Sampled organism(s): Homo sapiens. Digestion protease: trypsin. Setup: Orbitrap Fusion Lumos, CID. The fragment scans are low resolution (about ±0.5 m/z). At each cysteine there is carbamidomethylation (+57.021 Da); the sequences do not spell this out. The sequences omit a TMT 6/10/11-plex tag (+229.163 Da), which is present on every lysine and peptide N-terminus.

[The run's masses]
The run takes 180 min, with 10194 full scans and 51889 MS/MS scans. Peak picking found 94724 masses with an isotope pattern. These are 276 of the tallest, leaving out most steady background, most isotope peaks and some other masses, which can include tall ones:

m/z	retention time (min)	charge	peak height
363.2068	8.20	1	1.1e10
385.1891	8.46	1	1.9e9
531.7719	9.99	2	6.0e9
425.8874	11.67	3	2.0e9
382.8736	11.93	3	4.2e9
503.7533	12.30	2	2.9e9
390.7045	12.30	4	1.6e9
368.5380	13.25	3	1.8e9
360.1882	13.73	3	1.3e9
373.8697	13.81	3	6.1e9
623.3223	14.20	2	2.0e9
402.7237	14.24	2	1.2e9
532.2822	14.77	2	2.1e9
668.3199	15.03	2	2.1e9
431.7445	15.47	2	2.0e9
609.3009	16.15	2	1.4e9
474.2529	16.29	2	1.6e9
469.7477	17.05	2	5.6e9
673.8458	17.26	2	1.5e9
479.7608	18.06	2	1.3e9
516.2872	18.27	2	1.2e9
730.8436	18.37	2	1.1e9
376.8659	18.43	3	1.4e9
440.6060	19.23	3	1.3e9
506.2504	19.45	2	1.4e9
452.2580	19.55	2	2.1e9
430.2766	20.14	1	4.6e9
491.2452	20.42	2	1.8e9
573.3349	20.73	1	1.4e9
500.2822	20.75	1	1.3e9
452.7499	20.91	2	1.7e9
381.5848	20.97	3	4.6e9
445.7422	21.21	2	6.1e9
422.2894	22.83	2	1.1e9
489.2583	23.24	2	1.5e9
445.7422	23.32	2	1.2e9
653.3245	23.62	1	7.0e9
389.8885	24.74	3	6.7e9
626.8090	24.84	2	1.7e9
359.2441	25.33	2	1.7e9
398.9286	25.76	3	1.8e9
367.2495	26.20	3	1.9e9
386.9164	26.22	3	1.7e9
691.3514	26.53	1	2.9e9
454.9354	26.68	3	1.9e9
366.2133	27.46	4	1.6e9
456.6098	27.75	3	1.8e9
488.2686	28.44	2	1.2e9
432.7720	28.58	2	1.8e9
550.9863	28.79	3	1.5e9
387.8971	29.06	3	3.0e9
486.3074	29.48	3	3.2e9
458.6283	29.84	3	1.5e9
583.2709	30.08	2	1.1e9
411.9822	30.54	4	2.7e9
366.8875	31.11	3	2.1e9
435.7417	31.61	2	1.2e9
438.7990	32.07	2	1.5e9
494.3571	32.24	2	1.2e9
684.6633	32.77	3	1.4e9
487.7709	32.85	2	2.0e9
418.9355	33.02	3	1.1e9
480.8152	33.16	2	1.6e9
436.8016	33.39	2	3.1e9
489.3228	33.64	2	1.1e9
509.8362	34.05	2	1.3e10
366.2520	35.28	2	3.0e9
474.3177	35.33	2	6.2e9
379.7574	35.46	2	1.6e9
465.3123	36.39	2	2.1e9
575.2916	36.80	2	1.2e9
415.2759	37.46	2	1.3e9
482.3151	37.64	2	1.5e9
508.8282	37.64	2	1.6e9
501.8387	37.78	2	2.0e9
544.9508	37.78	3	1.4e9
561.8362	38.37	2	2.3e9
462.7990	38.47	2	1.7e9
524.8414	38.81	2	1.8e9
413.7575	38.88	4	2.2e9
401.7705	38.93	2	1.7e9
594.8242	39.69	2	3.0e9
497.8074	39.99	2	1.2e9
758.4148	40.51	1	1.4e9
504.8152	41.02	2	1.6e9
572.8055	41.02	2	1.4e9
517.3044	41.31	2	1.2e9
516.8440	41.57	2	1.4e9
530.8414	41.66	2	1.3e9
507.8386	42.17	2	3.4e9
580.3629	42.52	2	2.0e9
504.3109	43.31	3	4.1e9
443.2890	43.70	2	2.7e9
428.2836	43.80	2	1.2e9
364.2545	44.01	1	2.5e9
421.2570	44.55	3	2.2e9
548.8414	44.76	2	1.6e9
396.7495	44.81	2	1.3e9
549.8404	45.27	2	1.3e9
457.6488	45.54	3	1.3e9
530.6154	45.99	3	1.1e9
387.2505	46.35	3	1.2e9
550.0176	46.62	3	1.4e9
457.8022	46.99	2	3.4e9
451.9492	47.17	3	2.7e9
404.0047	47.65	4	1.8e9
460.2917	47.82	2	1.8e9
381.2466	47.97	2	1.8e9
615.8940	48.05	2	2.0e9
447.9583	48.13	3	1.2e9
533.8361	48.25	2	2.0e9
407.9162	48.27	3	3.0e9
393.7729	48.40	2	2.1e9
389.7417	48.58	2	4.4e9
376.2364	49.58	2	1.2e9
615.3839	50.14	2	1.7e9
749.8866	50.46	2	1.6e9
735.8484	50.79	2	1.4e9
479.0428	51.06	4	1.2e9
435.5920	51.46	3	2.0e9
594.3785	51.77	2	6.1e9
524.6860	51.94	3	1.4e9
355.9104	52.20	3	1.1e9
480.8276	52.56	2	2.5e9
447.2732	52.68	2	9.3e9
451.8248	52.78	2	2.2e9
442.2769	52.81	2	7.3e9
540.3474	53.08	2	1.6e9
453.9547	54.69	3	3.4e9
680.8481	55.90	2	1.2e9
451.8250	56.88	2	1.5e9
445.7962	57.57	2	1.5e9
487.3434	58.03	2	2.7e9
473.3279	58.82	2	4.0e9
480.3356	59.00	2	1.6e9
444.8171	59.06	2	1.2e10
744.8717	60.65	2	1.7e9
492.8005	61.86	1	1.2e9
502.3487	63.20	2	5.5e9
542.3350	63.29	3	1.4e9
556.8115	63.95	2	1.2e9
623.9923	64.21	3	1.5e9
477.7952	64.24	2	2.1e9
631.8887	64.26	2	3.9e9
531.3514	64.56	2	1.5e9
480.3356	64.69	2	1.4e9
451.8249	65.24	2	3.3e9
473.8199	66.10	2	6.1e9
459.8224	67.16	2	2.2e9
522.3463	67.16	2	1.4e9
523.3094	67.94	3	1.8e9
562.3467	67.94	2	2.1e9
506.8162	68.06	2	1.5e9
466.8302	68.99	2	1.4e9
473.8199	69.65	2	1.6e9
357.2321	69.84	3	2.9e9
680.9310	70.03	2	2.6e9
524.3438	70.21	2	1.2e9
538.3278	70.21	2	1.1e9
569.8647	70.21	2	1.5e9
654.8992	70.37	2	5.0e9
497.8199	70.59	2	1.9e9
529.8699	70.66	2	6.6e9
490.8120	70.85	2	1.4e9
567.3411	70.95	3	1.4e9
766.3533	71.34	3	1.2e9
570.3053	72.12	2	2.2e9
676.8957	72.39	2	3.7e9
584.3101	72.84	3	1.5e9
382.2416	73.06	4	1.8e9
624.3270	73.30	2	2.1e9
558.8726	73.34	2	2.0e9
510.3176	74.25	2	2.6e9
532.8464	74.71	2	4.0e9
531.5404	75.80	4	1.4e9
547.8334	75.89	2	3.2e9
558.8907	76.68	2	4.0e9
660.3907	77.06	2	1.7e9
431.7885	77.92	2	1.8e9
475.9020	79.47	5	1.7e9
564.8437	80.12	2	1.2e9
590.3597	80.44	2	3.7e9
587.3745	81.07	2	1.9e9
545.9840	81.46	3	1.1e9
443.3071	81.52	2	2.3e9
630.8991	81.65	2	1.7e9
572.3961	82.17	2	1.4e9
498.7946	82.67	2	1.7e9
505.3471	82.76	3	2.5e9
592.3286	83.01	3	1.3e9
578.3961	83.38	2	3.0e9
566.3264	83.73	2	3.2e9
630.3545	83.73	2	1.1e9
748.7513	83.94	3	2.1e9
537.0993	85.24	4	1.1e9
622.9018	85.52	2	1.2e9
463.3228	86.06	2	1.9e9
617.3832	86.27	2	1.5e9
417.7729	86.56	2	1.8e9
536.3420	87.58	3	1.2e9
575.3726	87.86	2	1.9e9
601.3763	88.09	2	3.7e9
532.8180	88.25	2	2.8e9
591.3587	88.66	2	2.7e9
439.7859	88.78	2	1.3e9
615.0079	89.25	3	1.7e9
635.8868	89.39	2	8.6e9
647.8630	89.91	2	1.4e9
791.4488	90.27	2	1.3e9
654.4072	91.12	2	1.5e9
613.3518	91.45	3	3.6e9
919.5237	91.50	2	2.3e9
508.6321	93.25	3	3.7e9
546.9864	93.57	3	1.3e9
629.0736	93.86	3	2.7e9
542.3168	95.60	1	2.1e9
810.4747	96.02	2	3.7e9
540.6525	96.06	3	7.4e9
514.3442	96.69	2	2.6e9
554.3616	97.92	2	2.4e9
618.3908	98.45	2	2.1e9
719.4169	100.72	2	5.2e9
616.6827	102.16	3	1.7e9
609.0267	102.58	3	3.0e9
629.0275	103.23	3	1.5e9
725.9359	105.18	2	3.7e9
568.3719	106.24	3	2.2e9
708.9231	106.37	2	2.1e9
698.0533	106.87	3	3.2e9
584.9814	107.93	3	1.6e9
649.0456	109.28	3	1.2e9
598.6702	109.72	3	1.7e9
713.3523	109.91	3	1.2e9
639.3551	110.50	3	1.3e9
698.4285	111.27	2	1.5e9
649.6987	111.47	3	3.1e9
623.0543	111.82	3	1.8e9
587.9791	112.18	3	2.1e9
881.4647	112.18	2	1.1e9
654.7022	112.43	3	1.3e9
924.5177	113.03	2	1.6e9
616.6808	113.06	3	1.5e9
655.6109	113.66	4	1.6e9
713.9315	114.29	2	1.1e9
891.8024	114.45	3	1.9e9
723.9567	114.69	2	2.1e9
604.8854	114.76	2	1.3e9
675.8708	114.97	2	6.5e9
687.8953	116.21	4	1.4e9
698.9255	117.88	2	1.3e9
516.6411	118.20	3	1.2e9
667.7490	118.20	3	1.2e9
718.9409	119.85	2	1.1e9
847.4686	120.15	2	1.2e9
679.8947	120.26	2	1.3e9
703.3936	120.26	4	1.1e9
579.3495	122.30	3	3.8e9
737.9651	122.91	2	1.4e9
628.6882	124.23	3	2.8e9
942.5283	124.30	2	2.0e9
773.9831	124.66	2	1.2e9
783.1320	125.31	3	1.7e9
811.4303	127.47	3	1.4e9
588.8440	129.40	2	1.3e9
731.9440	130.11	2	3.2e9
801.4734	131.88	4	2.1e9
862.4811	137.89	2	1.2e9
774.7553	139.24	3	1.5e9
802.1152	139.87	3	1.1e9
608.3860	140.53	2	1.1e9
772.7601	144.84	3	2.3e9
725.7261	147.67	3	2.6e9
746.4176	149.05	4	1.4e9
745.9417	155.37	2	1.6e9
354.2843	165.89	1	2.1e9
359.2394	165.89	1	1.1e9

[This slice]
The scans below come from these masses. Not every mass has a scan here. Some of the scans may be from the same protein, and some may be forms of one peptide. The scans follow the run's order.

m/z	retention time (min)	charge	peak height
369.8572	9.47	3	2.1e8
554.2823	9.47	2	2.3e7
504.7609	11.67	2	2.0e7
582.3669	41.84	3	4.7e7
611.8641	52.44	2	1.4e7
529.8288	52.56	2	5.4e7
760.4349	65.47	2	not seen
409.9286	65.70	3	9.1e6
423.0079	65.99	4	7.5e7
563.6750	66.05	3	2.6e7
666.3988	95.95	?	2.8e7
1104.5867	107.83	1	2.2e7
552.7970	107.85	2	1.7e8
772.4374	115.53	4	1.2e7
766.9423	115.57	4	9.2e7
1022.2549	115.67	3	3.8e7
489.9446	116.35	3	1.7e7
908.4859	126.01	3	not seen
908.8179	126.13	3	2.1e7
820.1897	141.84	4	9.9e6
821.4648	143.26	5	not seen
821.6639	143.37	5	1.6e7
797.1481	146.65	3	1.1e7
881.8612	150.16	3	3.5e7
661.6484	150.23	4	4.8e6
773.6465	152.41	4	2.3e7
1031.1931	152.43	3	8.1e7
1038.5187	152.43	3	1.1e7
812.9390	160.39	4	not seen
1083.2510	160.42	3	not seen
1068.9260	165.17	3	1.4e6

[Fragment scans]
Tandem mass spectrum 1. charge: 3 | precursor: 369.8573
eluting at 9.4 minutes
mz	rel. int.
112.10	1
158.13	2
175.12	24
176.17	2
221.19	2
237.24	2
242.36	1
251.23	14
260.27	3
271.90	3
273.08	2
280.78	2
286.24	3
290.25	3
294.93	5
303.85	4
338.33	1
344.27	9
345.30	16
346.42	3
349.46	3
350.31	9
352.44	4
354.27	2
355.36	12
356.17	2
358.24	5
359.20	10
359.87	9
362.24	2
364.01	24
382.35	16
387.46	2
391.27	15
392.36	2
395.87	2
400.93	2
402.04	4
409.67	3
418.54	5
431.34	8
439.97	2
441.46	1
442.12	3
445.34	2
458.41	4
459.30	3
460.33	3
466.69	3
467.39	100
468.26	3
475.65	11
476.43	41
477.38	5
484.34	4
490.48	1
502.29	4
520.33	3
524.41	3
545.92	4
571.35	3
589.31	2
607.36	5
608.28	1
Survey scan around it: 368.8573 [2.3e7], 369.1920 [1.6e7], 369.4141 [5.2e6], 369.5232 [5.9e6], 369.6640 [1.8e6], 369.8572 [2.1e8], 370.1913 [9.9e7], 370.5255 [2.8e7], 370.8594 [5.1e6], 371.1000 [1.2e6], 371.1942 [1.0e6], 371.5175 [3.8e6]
Peak labels:
y1: 175.12
b2²⁺: 251.23
y2: 290.25
b1: 345.30
b4-H2O²⁺: 350.31
b4²⁺: 359.20
prec-H2O³⁺: 364.01
y6²⁺: 382.35
y3: 391.27
y3 iso1: 392.36
b6²⁺: 467.39
y4: 520.33
y5: 607.36
y5 iso1: 608.28
Best hit: DRSETDR (confidence 0.99)
From: Probable ATP-dependent RNA helicase DDX17 (DDX17, Q92841)

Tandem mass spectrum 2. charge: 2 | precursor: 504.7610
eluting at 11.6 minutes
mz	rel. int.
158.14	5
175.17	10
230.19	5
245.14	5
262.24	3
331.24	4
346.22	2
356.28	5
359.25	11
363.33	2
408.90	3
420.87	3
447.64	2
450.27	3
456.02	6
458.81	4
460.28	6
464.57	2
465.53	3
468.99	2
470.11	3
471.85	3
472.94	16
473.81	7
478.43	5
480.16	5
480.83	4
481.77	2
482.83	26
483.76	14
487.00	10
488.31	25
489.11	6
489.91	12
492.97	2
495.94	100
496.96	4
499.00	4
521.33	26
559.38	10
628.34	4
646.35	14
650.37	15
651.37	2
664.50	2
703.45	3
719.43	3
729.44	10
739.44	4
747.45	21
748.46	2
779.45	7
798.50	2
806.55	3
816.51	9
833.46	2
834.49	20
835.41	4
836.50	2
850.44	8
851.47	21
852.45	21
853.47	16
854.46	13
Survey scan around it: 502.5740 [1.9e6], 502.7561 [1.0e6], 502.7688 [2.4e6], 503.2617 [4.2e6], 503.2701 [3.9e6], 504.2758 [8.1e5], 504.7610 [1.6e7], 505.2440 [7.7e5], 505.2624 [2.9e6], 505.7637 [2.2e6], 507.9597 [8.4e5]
Peak labels:
y1-NH3: 158.14
y1: 175.17
y2-NH3: 245.14
y2: 262.24
a1: 331.24
y3-NH3: 346.22
b1: 359.25
y3: 363.33
y4: 450.27
a2: 460.28
b2: 488.31
b2 iso1: 489.11
prec-H2O²⁺: 495.94
y5: 521.33
b3: 559.38
b4-H2O: 628.34
b4: 646.35
y6: 650.37
y6 iso1: 651.37
a5: 719.43
b5-H2O: 729.44
b5: 747.45
b5 iso1: 748.46
b6-H2O: 816.51
b6: 834.49
b6 iso1: 835.41
Best hit: EEASTSR (confidence 0.99)
From: ATPase MORC2 (MORC2, Q9Y6X9)

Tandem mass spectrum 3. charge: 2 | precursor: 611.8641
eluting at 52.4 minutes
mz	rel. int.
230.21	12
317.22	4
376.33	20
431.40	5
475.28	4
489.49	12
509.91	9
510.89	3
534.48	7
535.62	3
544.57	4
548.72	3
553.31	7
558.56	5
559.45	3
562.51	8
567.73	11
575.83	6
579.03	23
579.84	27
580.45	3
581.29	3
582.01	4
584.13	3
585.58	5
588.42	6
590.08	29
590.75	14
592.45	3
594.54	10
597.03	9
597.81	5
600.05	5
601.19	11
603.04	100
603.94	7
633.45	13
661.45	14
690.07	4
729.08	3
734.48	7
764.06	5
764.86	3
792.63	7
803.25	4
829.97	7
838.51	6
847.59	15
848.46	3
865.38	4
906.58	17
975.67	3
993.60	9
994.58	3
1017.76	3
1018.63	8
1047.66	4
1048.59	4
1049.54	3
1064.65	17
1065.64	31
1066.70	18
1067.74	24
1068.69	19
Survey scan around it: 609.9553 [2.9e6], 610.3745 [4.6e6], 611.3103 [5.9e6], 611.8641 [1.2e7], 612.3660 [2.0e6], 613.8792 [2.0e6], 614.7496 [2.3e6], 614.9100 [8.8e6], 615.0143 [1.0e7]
Peak labels:
b1: 317.22
y1: 376.33
b2: 431.40
y2: 489.49
a3: 534.48
b3: 562.51
y3: 590.75
prec-H2O²⁺: 603.04
b4: 633.45
y4: 661.45
b5: 734.48
y5: 792.63
b6: 847.59
b6 iso1: 848.46
y6: 906.58
Best hit: SNMATLK (confidence 0.99)
From: Isoform 3 of L-lactate dehydrogenase A chain (LDHA, P00338-3)

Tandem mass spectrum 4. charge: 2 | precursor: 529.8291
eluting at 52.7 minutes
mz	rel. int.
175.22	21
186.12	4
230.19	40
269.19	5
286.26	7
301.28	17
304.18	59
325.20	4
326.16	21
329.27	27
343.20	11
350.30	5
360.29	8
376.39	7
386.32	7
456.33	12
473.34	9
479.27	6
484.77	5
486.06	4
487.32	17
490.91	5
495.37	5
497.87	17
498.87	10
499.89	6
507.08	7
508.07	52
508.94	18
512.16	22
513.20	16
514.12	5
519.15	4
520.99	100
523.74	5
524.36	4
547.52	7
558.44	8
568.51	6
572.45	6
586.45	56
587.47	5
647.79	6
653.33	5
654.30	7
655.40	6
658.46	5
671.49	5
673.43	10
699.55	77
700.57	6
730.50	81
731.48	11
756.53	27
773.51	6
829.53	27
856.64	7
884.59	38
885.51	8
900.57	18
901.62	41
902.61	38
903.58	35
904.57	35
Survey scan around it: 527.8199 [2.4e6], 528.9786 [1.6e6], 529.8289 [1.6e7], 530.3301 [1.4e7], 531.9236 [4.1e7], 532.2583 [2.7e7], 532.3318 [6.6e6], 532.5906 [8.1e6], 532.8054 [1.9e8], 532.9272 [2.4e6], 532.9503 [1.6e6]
Peak labels:
y1: 175.22
y2-NH3: 286.26
a1: 301.28
b1: 329.27
y3-NH3: 343.20
y3: 360.29
b2: 386.32
y4-NH3: 456.33
y4: 473.34
b3: 487.32
prec-H2O²⁺: 520.99
a4: 558.44
b4-H2O: 568.51
y5: 572.45
b4: 586.45
b4 iso1: 587.47
a5: 671.49
y6: 673.43
b5: 699.55
b5 iso1: 700.57
y7: 730.50
y7 iso1: 731.48
b6: 756.53
a7: 856.64
b7: 884.59
b7 iso1: 885.51
Best hit: VGTVLGQR (confidence 0.99)
From: Mitochondrial mRNA pseudouridine synthase RPUSD3 (RPUSD3, Q6P087)

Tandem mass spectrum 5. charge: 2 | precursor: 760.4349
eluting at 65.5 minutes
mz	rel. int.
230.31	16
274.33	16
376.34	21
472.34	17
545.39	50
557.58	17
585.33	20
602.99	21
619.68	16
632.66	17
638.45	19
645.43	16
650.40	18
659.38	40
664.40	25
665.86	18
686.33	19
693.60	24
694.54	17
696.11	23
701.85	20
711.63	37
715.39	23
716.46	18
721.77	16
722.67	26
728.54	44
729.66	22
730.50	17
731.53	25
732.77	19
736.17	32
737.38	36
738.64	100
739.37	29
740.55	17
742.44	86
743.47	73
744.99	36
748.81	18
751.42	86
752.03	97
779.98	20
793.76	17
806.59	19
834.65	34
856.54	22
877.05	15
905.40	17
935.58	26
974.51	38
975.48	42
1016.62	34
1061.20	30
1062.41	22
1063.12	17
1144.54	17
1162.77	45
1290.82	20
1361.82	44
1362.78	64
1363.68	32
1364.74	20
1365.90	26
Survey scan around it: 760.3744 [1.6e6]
Peak labels:
y1: 376.34
b2: 472.34
a3: 557.58
b3: 585.33
y3: 664.40
b4: 686.33
prec-H2O²⁺: 751.42
y5: 834.65
b6: 856.54
y6: 935.58
b7: 1016.62
b8: 1144.54
y8: 1162.77
Best hit: QNLTGLCQK (confidence 0.99)
From: Transcription regulator protein BACH1 (BACH1, O14867)

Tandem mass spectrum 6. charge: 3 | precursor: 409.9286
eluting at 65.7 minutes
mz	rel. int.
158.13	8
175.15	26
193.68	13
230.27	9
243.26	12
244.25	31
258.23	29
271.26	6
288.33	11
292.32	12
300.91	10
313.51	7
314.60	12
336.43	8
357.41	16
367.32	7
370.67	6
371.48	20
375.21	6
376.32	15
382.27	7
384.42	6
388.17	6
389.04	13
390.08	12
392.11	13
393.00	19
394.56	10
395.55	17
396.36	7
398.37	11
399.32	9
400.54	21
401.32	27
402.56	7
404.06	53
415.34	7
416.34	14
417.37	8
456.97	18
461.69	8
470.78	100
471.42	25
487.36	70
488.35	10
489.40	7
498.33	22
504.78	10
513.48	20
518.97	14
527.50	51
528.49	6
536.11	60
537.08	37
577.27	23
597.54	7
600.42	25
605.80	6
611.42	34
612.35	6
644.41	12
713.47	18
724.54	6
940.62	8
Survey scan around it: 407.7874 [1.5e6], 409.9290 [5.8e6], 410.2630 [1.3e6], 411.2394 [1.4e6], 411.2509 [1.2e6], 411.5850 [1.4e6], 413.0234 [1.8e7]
Peak labels:
y1-NH3: 158.13
y1: 175.15
b1²⁺: 193.68
y4²⁺: 244.25
b2²⁺: 258.23
y2-NH3: 271.26
y2: 288.33
y5²⁺: 300.91
y6²⁺: 357.41
b4²⁺: 371.48
prec-H2O³⁺: 404.06
y3: 416.34
b6²⁺: 470.78
y4 or a2: 487.36
b2-NH3: 498.33
b7²⁺: 527.50
y5 or a3: 600.42
b3-NH3: 611.42
b3-NH3 iso1: 612.35
y6: 713.47
b4-NH3: 724.54
b6: 940.62
Best hit: REILAQLR (confidence 0.85); else ERILAQLR (confidence 0.15)
Another sequence also explains some of the peaks.
From: Rho GTPase-activating protein 29 (ARHGAP29, Q52LW3)

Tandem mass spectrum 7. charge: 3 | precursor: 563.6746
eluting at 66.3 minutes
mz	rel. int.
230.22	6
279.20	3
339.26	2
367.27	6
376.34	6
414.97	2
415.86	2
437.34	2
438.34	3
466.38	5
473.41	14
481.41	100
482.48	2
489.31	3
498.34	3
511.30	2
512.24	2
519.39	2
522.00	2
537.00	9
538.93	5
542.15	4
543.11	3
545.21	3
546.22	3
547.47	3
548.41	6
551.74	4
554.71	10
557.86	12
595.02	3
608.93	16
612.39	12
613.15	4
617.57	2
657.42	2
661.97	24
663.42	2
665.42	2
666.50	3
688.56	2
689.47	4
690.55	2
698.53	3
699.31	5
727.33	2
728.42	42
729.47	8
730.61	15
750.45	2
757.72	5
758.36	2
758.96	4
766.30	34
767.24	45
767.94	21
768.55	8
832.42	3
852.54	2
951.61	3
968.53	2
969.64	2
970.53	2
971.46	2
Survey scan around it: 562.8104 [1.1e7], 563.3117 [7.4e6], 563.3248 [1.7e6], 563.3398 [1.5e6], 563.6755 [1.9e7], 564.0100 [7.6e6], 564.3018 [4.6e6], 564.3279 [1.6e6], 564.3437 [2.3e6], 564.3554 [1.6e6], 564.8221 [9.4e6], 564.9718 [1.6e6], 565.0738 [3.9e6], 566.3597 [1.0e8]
Peak labels:
b1: 367.27
y1: 376.34
a2: 438.34
b2: 466.38
y2: 473.41
y4²⁺: 481.41
y5²⁺: 538.93
prec-H2O³⁺: 557.86
b6²⁺: 608.93
y6²⁺: 612.39
y7²⁺: 661.97
b4: 728.42
b4 iso1: 729.47
Best hit: HVFDMKPK (confidence 0.99)
From: GTP-binding protein 4 (GTPBP4, Q9BZE4)

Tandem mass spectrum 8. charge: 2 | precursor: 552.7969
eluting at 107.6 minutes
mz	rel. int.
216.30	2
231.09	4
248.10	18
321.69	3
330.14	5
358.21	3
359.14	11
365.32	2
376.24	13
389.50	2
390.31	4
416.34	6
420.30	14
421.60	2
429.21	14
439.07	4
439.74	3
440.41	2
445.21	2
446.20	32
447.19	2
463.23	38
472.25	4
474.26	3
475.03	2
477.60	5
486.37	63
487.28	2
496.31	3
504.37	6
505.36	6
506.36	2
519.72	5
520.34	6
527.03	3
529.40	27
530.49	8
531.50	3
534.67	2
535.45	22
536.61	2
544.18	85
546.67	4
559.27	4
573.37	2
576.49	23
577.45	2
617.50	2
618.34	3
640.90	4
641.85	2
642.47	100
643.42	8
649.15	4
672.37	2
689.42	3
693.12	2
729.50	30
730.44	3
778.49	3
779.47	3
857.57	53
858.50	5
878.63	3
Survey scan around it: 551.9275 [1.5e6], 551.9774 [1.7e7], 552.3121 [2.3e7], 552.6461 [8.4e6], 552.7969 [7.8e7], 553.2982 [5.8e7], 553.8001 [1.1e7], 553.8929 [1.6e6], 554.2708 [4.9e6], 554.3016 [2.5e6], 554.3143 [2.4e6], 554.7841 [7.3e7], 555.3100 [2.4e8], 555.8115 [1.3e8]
Peak labels:
y2-NH3: 231.09
y2: 248.10
y3-H2O: 358.21
y3-NH3: 359.14
y3: 376.24
b1: 416.34
y4-H2O: 445.21
y4-NH3: 446.20
y4-NH3 iso1: 447.19
y4: 463.23
b2: 529.40
b2 iso1: 530.49
prec-H2O²⁺: 544.18
y5-NH3: 559.27
y5: 576.49
y5 iso1: 577.45
b3: 642.47
b3 iso1: 643.42
y6-NH3: 672.37
y6: 689.42
b4: 729.50
b4 iso1: 730.44
b5: 857.57
b5 iso1: 858.50
Best hit: WILSQND (confidence 0.99)
From: Polypeptide N-acetylgalactosaminyltransferase 3 (GALNT3, Q14435)

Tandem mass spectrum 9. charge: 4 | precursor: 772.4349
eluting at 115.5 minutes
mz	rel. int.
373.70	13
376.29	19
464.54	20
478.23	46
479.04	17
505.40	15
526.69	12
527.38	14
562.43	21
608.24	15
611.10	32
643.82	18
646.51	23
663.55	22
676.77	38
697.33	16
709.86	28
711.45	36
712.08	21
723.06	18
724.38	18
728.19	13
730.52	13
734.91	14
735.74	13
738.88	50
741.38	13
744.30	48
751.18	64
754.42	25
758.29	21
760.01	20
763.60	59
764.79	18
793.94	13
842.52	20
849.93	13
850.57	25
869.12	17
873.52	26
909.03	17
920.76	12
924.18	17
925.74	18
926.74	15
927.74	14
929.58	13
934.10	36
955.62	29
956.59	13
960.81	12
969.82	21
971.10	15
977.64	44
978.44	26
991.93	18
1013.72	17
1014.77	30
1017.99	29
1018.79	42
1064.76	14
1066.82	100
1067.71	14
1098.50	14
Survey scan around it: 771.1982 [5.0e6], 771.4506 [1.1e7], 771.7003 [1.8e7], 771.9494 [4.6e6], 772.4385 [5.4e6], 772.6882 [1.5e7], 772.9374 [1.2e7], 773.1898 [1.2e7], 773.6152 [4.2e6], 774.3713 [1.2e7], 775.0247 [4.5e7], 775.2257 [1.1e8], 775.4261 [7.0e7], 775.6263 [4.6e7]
Peak labels:
y1: 376.29
b5²⁺: 478.23
y2: 505.40
y3: 562.43
b8²⁺: 611.10
y4: 663.55
y11²⁺: 744.30
b4: 842.52
y13²⁺: 849.93
y6: 873.52
y15²⁺: 934.10
b5: 955.62
b5 iso1: 956.59
y16²⁺: 969.82
b15²⁺: 1014.77
y17²⁺: 1017.99
y18²⁺: 1066.82
Best hit: ASKPLPPAPAPDEYLVSPITGEK + a sodium ion in place of a proton (+21.982 Da) (site open) (confidence 0.90)
From: Splicing factor 3A subunit 1 (SF3A1, Q15459)

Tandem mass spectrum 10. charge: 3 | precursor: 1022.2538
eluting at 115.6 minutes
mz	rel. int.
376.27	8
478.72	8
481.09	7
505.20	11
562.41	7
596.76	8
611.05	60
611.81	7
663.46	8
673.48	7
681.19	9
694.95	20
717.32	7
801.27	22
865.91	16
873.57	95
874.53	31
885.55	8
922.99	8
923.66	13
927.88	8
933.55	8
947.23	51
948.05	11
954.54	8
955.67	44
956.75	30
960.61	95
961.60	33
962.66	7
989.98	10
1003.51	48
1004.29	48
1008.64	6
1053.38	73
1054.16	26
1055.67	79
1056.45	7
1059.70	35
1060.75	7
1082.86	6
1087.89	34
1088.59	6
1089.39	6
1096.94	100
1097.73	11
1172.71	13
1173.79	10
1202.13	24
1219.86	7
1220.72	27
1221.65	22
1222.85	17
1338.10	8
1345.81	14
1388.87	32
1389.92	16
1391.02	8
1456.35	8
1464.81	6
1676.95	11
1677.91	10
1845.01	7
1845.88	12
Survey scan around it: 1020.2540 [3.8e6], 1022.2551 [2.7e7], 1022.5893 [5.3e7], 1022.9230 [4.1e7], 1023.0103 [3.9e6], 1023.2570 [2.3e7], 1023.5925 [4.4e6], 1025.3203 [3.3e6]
Against scan 9, this peptide measures about 21.97 Da lighter. The peaks in common include that scan's b5, b5²⁺, b8²⁺, y1, y2, y3, y4 and y6. Moved by the same mass, divided by the ion's charge: scan 9's b15²⁺ to 1003.51, y15²⁺ to 922.99, y18²⁺ to 1055.67.
Peak labels:
y1: 376.27
b5²⁺: 478.72
y7²⁺: 481.09
y2: 505.20
y3: 562.41
b8²⁺: 611.05
y4: 663.46
b10²⁺: 694.95
b12²⁺: 801.27
y6: 873.57
y15²⁺: 922.99
b14²⁺: 947.23
b5: 955.67
b5 iso1: 956.75
y7: 960.61
y7 iso1: 961.60
b15²⁺: 1003.51
b16²⁺: 1053.38
y18²⁺: 1055.67
y8: 1059.70
y8 iso1: 1060.75
b17-H2O²⁺: 1087.89
b17²⁺: 1096.94
y9: 1172.71
y9 iso1: 1173.79
b19²⁺: 1202.13
b8: 1220.72
b8 iso1: 1221.65
b10: 1388.87
b10 iso1: 1389.92
y11: 1464.81
y13: 1676.95
y13 iso1: 1677.91
y15: 1845.01
Best hit: ASKPLPPAPAPDEYLVSPITGEK (confidence 0.99)
From: Splicing factor 3A subunit 1 (SF3A1, Q15459)

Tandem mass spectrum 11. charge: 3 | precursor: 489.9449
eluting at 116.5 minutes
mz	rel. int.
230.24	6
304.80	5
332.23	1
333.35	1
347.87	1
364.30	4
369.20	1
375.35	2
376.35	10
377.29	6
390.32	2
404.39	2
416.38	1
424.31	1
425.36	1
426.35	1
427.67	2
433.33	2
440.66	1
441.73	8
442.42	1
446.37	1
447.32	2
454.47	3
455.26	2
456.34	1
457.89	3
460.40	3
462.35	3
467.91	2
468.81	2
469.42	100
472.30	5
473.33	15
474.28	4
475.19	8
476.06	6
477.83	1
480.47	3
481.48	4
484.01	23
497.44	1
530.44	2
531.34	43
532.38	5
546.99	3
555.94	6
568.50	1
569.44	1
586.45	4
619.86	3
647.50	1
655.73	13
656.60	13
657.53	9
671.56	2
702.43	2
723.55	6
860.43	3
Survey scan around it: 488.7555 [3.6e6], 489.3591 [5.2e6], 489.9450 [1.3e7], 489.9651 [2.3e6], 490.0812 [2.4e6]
Peak labels:
y1: 376.35
b5²⁺: 441.73
y6²⁺: 469.42
y2: 473.33
y2 iso1: 474.28
prec-H2O³⁺: 484.01
b2: 531.34
b2 iso1: 532.38
b7²⁺: 546.99
y3: 586.45
Best hit: WDLSELPK with a sodium ion in place of a proton (+21.982 Da) (unlocalised) (confidence 0.90)
From: Probable ATP-dependent RNA helicase DDX17 (DDX17, Q92841)

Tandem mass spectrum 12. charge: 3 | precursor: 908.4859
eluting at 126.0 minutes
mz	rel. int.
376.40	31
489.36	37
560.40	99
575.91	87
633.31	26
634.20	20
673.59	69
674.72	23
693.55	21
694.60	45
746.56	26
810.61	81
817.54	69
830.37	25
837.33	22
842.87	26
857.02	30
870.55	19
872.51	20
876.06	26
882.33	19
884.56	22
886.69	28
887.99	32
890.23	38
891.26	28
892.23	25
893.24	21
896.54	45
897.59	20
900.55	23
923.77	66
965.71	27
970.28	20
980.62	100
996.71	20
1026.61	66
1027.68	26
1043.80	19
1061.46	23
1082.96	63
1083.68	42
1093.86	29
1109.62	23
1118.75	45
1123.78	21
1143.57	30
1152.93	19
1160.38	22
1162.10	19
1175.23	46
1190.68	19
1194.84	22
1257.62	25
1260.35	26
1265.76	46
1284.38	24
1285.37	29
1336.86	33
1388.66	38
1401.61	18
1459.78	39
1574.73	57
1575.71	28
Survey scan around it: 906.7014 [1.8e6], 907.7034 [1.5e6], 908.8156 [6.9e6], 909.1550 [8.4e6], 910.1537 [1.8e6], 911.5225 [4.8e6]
Peak labels:
y1: 376.40
y2: 489.36
y3: 560.40
b4 or y10²⁺: 633.31
y4: 673.59
y4 iso1: 674.72
b5: 746.56
y5: 810.61
b6: 817.54
y14²⁺: 872.51
y6: 923.77
b7: 980.62
b18²⁺: 1082.96
y8: 1093.86
b8: 1143.57
b9: 1257.62
b10: 1388.66
b11: 1459.78
Best hit: DSNSLAYYNMANGAVIHLALK (confidence 0.99)
From: Splicing factor 3A subunit 1 (SF3A1, Q15459)

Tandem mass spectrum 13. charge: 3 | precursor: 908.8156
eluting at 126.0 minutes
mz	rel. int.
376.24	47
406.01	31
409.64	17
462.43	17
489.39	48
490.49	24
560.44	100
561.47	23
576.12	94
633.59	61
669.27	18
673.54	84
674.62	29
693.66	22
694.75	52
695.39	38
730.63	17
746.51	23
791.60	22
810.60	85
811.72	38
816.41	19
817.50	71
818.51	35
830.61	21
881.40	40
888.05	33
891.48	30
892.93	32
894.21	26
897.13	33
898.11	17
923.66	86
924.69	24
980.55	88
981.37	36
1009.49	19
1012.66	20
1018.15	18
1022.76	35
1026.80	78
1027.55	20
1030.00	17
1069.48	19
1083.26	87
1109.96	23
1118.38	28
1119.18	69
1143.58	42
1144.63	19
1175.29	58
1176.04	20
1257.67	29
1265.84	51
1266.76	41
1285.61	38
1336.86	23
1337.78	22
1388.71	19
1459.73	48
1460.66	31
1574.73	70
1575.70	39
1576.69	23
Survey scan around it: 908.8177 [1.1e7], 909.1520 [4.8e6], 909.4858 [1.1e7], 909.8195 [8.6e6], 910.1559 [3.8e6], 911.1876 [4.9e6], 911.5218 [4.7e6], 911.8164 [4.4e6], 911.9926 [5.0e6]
Compared with scan 12, the neutral mass is about 0.99 Da heavier. Recurring here: that scan's b11, b18²⁺, y1, y2, y3, y4, y5 and y6.
Peak labels:
y1: 376.24
y5²⁺: 406.01
y6²⁺: 462.43
y2: 489.39
y3: 560.44
y3 iso1: 561.47
y9²⁺: 576.12
y10²⁺: 633.59
y11²⁺: 669.27
y4: 673.54
y4 iso1: 674.62
b10²⁺: 694.75
b11²⁺: 730.63
b5: 746.51
y13²⁺: 791.60
y5: 810.60
y5 iso1: 811.72
b13²⁺: 816.41
b6: 817.50
b6 iso1: 818.51
y6: 923.66
y6 iso1: 924.69
b7: 980.55
b7 iso1: 981.37
y7: 1022.76
b17²⁺: 1026.80
b18²⁺: 1083.26
b8: 1143.58
b8 iso1: 1144.63
b20²⁺: 1175.29
b9: 1257.67
y10: 1265.84
y10 iso1: 1266.76
y11: 1336.86
y11 iso1: 1337.78
b10: 1388.71
b11: 1459.73
b11 iso1: 1460.66
b12: 1574.73
b12 iso1: 1575.70
Best hit: DSNSLAYYNMAN[+0.9840]GAVIHLALK (confidence 0.95)
From: Splicing factor 3A subunit 1 (SF3A1, Q15459)

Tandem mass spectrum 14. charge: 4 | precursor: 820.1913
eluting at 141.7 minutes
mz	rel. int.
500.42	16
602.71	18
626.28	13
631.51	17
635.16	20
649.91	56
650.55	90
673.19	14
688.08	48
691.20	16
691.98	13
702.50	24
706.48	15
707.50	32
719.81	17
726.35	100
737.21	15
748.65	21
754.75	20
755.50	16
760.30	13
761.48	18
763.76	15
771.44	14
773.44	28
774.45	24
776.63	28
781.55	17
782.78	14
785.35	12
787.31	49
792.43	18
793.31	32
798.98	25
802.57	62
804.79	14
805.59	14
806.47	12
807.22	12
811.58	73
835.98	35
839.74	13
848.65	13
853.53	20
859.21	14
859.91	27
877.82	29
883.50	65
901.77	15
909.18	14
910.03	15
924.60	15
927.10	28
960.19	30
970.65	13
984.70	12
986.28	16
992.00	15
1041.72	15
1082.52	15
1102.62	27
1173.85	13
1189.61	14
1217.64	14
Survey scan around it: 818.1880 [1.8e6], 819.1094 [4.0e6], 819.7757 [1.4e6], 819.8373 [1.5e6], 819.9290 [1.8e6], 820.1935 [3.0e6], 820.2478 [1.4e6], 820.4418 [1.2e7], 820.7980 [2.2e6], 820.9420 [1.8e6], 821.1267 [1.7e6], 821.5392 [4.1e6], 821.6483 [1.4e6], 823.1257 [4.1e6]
Peak labels:
y4: 500.42
y5: 631.51
b9²⁺: 635.16
b17³⁺: 688.08
y6: 702.50
b18³⁺: 726.35
y7-H2O or b19³⁺: 755.50
y7: 773.44
b12²⁺: 776.63
b20³⁺: 793.31
b14²⁺: 848.65
y8-H2O or b23³⁺: 883.50
y10: 1102.62
y11: 1217.64
Best hit: ATRPEELLELLGGSHDLDSNQAAMVLIR (confidence 0.98)
From: FAST kinase domain-containing protein 4 (TBRG4, Q969Z0)

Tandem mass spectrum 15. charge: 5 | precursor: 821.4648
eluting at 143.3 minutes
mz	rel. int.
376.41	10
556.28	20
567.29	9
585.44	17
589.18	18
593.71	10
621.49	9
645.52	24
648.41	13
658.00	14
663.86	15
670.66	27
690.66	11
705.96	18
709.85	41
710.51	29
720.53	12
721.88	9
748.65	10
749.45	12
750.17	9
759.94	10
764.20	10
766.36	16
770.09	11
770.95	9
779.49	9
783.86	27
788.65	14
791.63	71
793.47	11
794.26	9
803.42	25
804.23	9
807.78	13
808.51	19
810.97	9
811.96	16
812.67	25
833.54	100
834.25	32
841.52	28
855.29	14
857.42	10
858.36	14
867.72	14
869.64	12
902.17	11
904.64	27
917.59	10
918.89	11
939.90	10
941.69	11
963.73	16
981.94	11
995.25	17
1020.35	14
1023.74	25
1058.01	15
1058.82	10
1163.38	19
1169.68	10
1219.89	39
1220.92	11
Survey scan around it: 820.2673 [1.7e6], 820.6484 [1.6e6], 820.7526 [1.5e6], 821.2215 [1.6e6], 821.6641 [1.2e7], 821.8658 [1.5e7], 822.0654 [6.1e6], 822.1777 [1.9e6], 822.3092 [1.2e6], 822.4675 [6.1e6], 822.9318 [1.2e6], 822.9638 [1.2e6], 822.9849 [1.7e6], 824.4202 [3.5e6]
Peak labels:
y1: 376.41
b10²⁺: 645.52
b11²⁺: 709.85
b12²⁺: 791.63
y15²⁺: 833.54
b14²⁺: 904.64
y18²⁺: 995.25
y19²⁺: 1023.74
b19²⁺: 1163.38
y9: 1169.68
b20²⁺: 1219.89
Best hit: LLHINATALLEYPEYSGPLLPASAVAPGPSALDRK (confidence 0.90)
From: FAST kinase domain-containing protein 4 (TBRG4, Q969Z0)

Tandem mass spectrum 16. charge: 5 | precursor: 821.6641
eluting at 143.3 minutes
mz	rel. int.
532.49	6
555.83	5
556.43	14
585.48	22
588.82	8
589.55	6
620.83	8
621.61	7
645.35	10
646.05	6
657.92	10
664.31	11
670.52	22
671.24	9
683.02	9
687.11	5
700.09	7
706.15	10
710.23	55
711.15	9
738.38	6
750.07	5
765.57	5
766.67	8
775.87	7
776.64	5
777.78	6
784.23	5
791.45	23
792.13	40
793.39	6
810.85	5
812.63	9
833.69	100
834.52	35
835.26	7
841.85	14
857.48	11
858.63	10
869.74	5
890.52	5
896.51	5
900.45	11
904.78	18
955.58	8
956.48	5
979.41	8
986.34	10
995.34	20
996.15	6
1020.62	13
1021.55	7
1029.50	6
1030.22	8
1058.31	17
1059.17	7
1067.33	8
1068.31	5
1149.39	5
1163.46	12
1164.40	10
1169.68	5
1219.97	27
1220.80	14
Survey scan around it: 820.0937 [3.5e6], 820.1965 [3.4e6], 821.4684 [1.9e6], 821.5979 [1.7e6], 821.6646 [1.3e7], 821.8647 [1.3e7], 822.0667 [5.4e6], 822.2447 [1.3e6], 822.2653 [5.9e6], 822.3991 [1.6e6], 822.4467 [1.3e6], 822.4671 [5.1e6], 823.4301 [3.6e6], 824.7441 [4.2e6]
Peak labels:
y9²⁺: 585.48
y10²⁺: 620.83
b10²⁺: 645.35
y11²⁺: 670.52
y19³⁺: 683.02
b11²⁺: 710.23
b12²⁺: 791.45
y15²⁺: 833.69
y23³⁺: 841.85
b14²⁺: 904.78
b15²⁺ or y18-H2O²⁺: 986.34
y18²⁺: 995.34
b17²⁺ or y20-H2O²⁺: 1058.31
y20²⁺: 1067.33
b19²⁺: 1163.46
y9: 1169.68
b20²⁺: 1219.97
Best hit: LLHINATALLEYPEYSGPLLPASAVAPGPSALDRK at M+1 (confidence 0.90)
From: FAST kinase domain-containing protein 4 (TBRG4, Q969Z0)

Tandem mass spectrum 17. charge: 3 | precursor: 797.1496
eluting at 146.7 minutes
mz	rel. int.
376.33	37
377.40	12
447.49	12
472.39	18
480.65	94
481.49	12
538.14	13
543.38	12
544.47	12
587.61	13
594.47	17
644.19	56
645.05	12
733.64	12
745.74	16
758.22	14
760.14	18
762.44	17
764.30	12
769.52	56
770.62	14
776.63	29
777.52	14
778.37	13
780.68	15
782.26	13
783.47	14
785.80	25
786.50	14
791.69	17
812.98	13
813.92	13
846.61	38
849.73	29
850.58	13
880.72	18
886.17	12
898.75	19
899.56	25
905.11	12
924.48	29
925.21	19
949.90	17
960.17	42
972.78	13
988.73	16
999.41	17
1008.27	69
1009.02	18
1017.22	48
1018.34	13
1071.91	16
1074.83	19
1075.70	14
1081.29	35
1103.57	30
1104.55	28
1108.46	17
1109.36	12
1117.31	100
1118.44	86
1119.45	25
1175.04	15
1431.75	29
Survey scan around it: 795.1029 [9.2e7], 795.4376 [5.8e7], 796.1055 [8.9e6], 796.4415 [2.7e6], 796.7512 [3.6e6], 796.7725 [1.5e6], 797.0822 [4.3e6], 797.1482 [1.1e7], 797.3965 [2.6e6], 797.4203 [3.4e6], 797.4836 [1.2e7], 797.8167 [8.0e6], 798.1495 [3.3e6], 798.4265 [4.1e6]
Peak labels:
y1: 376.33
y1 iso1: 377.40
b2: 472.39
y4²⁺: 480.65
b3: 543.38
y6²⁺ or y11³⁺: 587.61
y7²⁺: 644.19
y2: 733.64
y9²⁺: 758.22
y3: 846.61
y11²⁺: 880.72
y12²⁺: 924.48
b7: 988.73
y5: 1074.83
y5 iso1: 1075.70
b8: 1103.57
Best hit: ELASMNLDIVDLLKK (confidence 0.99)
From: Rho-related BTB domain-containing protein 3 (RHOBTB3, O94955)

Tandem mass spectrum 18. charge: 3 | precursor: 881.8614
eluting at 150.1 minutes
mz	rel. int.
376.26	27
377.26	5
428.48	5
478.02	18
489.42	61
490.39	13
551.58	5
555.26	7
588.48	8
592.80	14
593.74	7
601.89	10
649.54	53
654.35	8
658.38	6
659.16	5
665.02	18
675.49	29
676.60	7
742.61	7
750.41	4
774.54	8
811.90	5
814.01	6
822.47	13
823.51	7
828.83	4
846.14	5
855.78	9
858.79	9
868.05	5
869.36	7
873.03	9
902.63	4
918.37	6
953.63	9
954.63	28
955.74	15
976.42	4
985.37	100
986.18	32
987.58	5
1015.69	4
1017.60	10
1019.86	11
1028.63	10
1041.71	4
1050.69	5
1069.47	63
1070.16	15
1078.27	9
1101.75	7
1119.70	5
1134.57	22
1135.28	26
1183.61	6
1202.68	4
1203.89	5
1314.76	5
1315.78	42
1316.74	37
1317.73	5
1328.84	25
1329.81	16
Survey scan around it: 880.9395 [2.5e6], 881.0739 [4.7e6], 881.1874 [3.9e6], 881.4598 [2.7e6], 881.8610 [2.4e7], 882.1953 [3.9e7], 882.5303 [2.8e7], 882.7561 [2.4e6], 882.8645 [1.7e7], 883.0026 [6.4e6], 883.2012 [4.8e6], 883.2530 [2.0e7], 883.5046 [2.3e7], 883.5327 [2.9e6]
Peak labels:
y1: 376.26
y1 iso1: 377.26
b7²⁺: 478.02
y2: 489.42
y2 iso1: 490.39
y3: 588.48
b9²⁺: 601.89
b10-H2O²⁺: 649.54
y10²⁺: 665.02
y4: 675.49
y4 iso1: 676.60
y5: 774.54
b13²⁺: 814.01
y6: 902.63
b7: 954.63
b7 iso1: 955.74
b16²⁺: 985.37
y7: 1017.60
b17-H2O²⁺: 1019.86
b17²⁺: 1028.63
b18-H2O²⁺: 1069.47
b18²⁺: 1078.27
b19²⁺: 1134.57
b9: 1202.68
b10: 1315.78
b10 iso1: 1316.74
y10: 1328.84
y10 iso1: 1329.81
Best hit: LN[+0.9840]GQVLVFTLPLTDQVSVIK (confidence 0.90); else LNGQ[+0.9840]VLVFTLPLTDQVSVIK (confidence 0.10)
The site of the modification is ambiguous.
From: Splicing factor 3A subunit 1 (SF3A1, Q15459)

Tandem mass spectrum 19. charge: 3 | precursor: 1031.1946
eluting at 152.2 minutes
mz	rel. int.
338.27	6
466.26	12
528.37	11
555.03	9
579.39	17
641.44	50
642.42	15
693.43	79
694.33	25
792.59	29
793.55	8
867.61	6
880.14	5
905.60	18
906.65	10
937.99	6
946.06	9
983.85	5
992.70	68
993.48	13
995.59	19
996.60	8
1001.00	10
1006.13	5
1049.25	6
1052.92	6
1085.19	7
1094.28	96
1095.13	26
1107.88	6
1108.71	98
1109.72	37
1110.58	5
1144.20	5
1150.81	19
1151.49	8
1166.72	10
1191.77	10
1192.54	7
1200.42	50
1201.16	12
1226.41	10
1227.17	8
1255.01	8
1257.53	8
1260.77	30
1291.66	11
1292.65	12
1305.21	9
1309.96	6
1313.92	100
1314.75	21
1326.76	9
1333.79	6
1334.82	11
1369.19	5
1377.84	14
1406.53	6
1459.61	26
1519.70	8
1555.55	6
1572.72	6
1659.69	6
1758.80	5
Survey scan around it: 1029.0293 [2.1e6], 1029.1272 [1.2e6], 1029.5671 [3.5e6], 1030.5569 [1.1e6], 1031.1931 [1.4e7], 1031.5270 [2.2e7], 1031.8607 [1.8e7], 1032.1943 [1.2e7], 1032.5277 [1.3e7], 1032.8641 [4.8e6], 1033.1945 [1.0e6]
Peak labels:
y2: 338.27
y3: 466.26
b3: 528.37
b8²⁺: 555.03
y4: 579.39
b4: 641.44
b4 iso1: 642.42
y5: 693.43
y5 iso1: 694.33
y6: 792.59
y6 iso1: 793.55
b6: 867.61
y13²⁺: 880.14
y7: 905.60
y7 iso1: 906.65
y15²⁺: 992.70
b7: 995.59
b7 iso1: 996.60
y16²⁺: 1049.25
b16-H2O²⁺: 1085.19
b16²⁺: 1094.28
b8: 1108.71
b8 iso1: 1109.72
b17²⁺: 1150.81
y9: 1166.72
b18²⁺: 1200.42
y19²⁺: 1226.41
b20²⁺: 1313.92
y10: 1326.76
b10: 1333.79
b21²⁺: 1377.84
b22²⁺: 1459.61
y12: 1572.72
y13: 1758.80
Best hit: ALNIPEQLPQWDMCNFLVNLQYR (confidence 0.99)
From: Lysosomal protective protein (CTSA, P10619)

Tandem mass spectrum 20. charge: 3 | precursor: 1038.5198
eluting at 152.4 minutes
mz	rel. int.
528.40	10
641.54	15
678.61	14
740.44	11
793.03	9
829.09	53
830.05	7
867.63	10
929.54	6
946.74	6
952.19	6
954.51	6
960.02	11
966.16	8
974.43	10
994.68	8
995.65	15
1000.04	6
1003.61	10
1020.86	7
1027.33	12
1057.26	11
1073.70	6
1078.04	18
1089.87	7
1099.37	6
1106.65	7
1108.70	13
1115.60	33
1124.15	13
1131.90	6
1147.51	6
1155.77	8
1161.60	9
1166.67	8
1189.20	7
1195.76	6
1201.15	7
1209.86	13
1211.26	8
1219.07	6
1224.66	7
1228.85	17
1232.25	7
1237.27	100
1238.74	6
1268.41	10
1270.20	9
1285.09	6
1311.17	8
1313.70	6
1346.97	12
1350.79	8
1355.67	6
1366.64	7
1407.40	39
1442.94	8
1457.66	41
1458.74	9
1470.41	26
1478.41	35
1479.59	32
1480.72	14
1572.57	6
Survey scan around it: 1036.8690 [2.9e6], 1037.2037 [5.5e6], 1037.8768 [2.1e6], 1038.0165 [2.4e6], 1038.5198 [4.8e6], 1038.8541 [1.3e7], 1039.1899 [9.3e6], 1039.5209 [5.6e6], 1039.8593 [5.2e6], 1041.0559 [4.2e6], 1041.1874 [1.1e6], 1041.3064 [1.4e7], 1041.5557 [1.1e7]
Peak labels: no assignments
Best hit: no confident match

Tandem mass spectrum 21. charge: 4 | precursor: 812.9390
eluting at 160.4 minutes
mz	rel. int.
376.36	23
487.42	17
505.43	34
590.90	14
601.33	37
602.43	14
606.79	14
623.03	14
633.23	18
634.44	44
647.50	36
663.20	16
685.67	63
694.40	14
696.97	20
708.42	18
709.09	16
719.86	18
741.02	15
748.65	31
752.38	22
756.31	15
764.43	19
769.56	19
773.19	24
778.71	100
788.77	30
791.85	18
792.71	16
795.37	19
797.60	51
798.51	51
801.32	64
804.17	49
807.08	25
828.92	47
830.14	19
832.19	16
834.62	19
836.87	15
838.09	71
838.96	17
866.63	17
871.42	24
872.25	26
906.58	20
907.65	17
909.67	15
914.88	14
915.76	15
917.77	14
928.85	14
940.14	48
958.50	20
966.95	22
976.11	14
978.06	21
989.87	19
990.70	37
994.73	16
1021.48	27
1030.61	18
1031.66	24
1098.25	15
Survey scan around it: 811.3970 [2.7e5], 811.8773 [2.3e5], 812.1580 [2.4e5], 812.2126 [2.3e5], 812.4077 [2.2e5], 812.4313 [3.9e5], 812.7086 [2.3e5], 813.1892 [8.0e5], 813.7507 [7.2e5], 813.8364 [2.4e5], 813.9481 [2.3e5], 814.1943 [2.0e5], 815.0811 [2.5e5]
Peak labels:
y1: 376.36
y2-H2O: 487.42
y2: 505.43
b4: 601.33
b4 iso1: 602.43
y3: 634.44
y10²⁺: 685.67
y11²⁺: 778.71
b13²⁺: 797.60
b14-H2O²⁺: 838.09
y14²⁺: 928.85
b15²⁺: 940.14
y15²⁺: 978.06
y7: 1031.66
Best hit: GNTVPGYDFLVNSVWPQIVQGLEEK at M+1 (confidence 0.85)
From: Conserved oligomeric Golgi complex subunit 2 (COG2, Q14746)

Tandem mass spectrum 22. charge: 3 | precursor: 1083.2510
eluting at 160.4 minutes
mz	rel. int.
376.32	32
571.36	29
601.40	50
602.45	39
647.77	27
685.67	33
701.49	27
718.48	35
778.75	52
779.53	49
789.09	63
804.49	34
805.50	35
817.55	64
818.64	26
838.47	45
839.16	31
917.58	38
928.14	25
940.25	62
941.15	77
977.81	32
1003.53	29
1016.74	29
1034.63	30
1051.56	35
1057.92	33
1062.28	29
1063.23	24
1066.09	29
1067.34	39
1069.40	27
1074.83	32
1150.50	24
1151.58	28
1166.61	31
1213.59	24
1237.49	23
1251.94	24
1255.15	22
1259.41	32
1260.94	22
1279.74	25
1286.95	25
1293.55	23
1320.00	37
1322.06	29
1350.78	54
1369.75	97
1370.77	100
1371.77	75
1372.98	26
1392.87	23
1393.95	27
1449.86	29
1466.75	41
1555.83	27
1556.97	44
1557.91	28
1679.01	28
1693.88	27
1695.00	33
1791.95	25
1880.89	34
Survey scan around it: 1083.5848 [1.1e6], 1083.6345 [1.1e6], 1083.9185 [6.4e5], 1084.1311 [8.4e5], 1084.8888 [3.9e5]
Peak labels:
y1: 376.32
b4: 601.40
y10²⁺: 685.67
y5: 804.49
b15²⁺: 940.25
y16²⁺: 1034.63
b20-H2O²⁺: 1213.59
b10: 1293.55
y10: 1369.75
y10 iso1: 1370.77
b11: 1392.87
y11: 1555.83
Best hit: GNTVPGYDFLVNSVWPQIVQGLEEK (confidence 0.90)
From: Conserved oligomeric Golgi complex subunit 2 (COG2, Q14746)

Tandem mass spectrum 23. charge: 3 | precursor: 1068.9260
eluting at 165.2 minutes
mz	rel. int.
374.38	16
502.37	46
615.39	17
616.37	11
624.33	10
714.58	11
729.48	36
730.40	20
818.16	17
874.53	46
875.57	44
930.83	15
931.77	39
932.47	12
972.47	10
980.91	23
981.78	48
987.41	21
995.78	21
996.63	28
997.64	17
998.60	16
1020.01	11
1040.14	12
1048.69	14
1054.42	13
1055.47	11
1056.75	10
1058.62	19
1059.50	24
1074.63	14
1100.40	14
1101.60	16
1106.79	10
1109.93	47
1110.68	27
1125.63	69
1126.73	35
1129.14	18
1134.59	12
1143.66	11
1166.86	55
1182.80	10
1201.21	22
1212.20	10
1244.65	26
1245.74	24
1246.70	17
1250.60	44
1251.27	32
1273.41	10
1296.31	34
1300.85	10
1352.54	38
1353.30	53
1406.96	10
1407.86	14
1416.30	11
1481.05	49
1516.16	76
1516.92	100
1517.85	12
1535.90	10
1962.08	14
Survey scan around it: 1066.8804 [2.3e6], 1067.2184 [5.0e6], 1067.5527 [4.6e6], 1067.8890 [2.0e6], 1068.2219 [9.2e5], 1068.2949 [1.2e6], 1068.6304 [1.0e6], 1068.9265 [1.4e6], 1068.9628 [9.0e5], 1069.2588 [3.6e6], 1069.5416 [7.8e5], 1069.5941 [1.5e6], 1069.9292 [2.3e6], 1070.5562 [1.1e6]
Peak labels:
y3: 374.38
y4: 502.37
y5: 615.39
y6: 714.58
b5: 729.48
b5 iso1: 730.40
y7: 874.53
b16²⁺: 931.77
b17²⁺: 980.91
b8: 996.63
b8 iso1: 997.64
y9: 1058.62
b19²⁺: 1109.93
b9: 1125.63
b9 iso1: 1126.73
y10: 1244.65
y10 iso1: 1245.74
b23²⁺: 1352.54
b12: 1406.96
b24²⁺: 1416.30
b26²⁺: 1516.16
b13-H2O: 1516.92
b13-H2O iso1: 1517.85
Best hit: LGSELPGLEPALQVDLVWALCVLQQAR (confidence 0.99)
From: FAST kinase domain-containing protein 4 (TBRG4, Q969Z0)

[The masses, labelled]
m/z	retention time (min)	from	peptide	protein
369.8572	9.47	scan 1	DRSETDR	DDX17
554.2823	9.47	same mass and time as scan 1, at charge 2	DRSETDR	DDX17
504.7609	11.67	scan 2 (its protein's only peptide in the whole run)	EEASTSR	MORC2 (rests on one peptide)
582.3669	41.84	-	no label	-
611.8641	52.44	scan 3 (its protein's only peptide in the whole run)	SNMATLK	LDHA (rests on one peptide)
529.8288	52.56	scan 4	VGTVLGQR	RPUSD3
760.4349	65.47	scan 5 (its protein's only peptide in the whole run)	QNLTGLCQK	BACH1 (rests on one peptide)
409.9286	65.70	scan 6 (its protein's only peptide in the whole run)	REILAQLR	ARHGAP29 (rests on one peptide)
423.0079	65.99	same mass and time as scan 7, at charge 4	HVFDMKPK	GTPBP4
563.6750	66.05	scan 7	HVFDMKPK	GTPBP4
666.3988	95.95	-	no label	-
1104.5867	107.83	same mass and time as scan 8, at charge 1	WILSQND	GALNT3
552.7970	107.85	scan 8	WILSQND	GALNT3
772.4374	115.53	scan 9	ASKPLPPAPAPDEYLVSPITGEK and a sodium ion in place of a proton (+21.982 Da), position not fixed by the fragments	SF3A1
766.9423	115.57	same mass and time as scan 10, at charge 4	ASKPLPPAPAPDEYLVSPITGEK	SF3A1
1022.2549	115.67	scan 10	ASKPLPPAPAPDEYLVSPITGEK	SF3A1
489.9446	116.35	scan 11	WDLSELPK + a sodium ion in place of a proton (+21.982 Da) (site open)	DDX17
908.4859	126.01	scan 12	DSNSLAYYNMANGAVIHLALK	SF3A1
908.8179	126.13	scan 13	DSNSLAYYNMAN[+0.9840]GAVIHLALK	SF3A1
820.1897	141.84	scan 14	ATRPEELLELLGGSHDLDSNQAAMVLIR	TBRG4
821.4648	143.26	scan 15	LLHINATALLEYPEYSGPLLPASAVAPGPSALDRK	TBRG4
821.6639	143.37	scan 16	LLHINATALLEYPEYSGPLLPASAVAPGPSALDRK at M+1	TBRG4
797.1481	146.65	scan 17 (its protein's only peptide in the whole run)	ELASMNLDIVDLLKK	RHOBTB3 (rests on one peptide)
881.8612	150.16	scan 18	LN[+0.9840]GQVLVFTLPLTDQVSVIK (site uncertain)	SF3A1
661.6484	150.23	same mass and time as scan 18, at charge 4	LN[+0.9840]GQVLVFTLPLTDQVSVIK (site uncertain)	SF3A1
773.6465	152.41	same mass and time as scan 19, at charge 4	ALNIPEQLPQWDMCNFLVNLQYR	CTSA
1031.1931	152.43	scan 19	ALNIPEQLPQWDMCNFLVNLQYR	CTSA
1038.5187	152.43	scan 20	no label	-
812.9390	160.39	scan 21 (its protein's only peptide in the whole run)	GNTVPGYDFLVNSVWPQIVQGLEEK at M+1	COG2 (rests on one peptide)
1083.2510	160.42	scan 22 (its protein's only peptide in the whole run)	GNTVPGYDFLVNSVWPQIVQGLEEK	COG2 (rests on one peptide)
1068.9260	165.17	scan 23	LGSELPGLEPALQVDLVWALCVLQQAR	TBRG4

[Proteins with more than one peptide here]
- Scans 1 and 11: 2 peptides of Probable ATP-dependent RNA helicase DDX17 (DDX17, Q92841). These scans cover residues 122-129 and 604-610 of its 729 residues.
- Scans 9, 10, 12, 13 and 18: 3 peptides of Splicing factor 3A subunit 1 (SF3A1, Q15459). These scans cover residues 397-419, 722-741 and 766-786 of its 793 residues.
- Scans 14, 15, 16 and 23: 3 peptides of FAST kinase domain-containing protein 4 (TBRG4, Q969Z0). These scans cover residues 79-106, 397-423 and 454-488 of its 631 residues.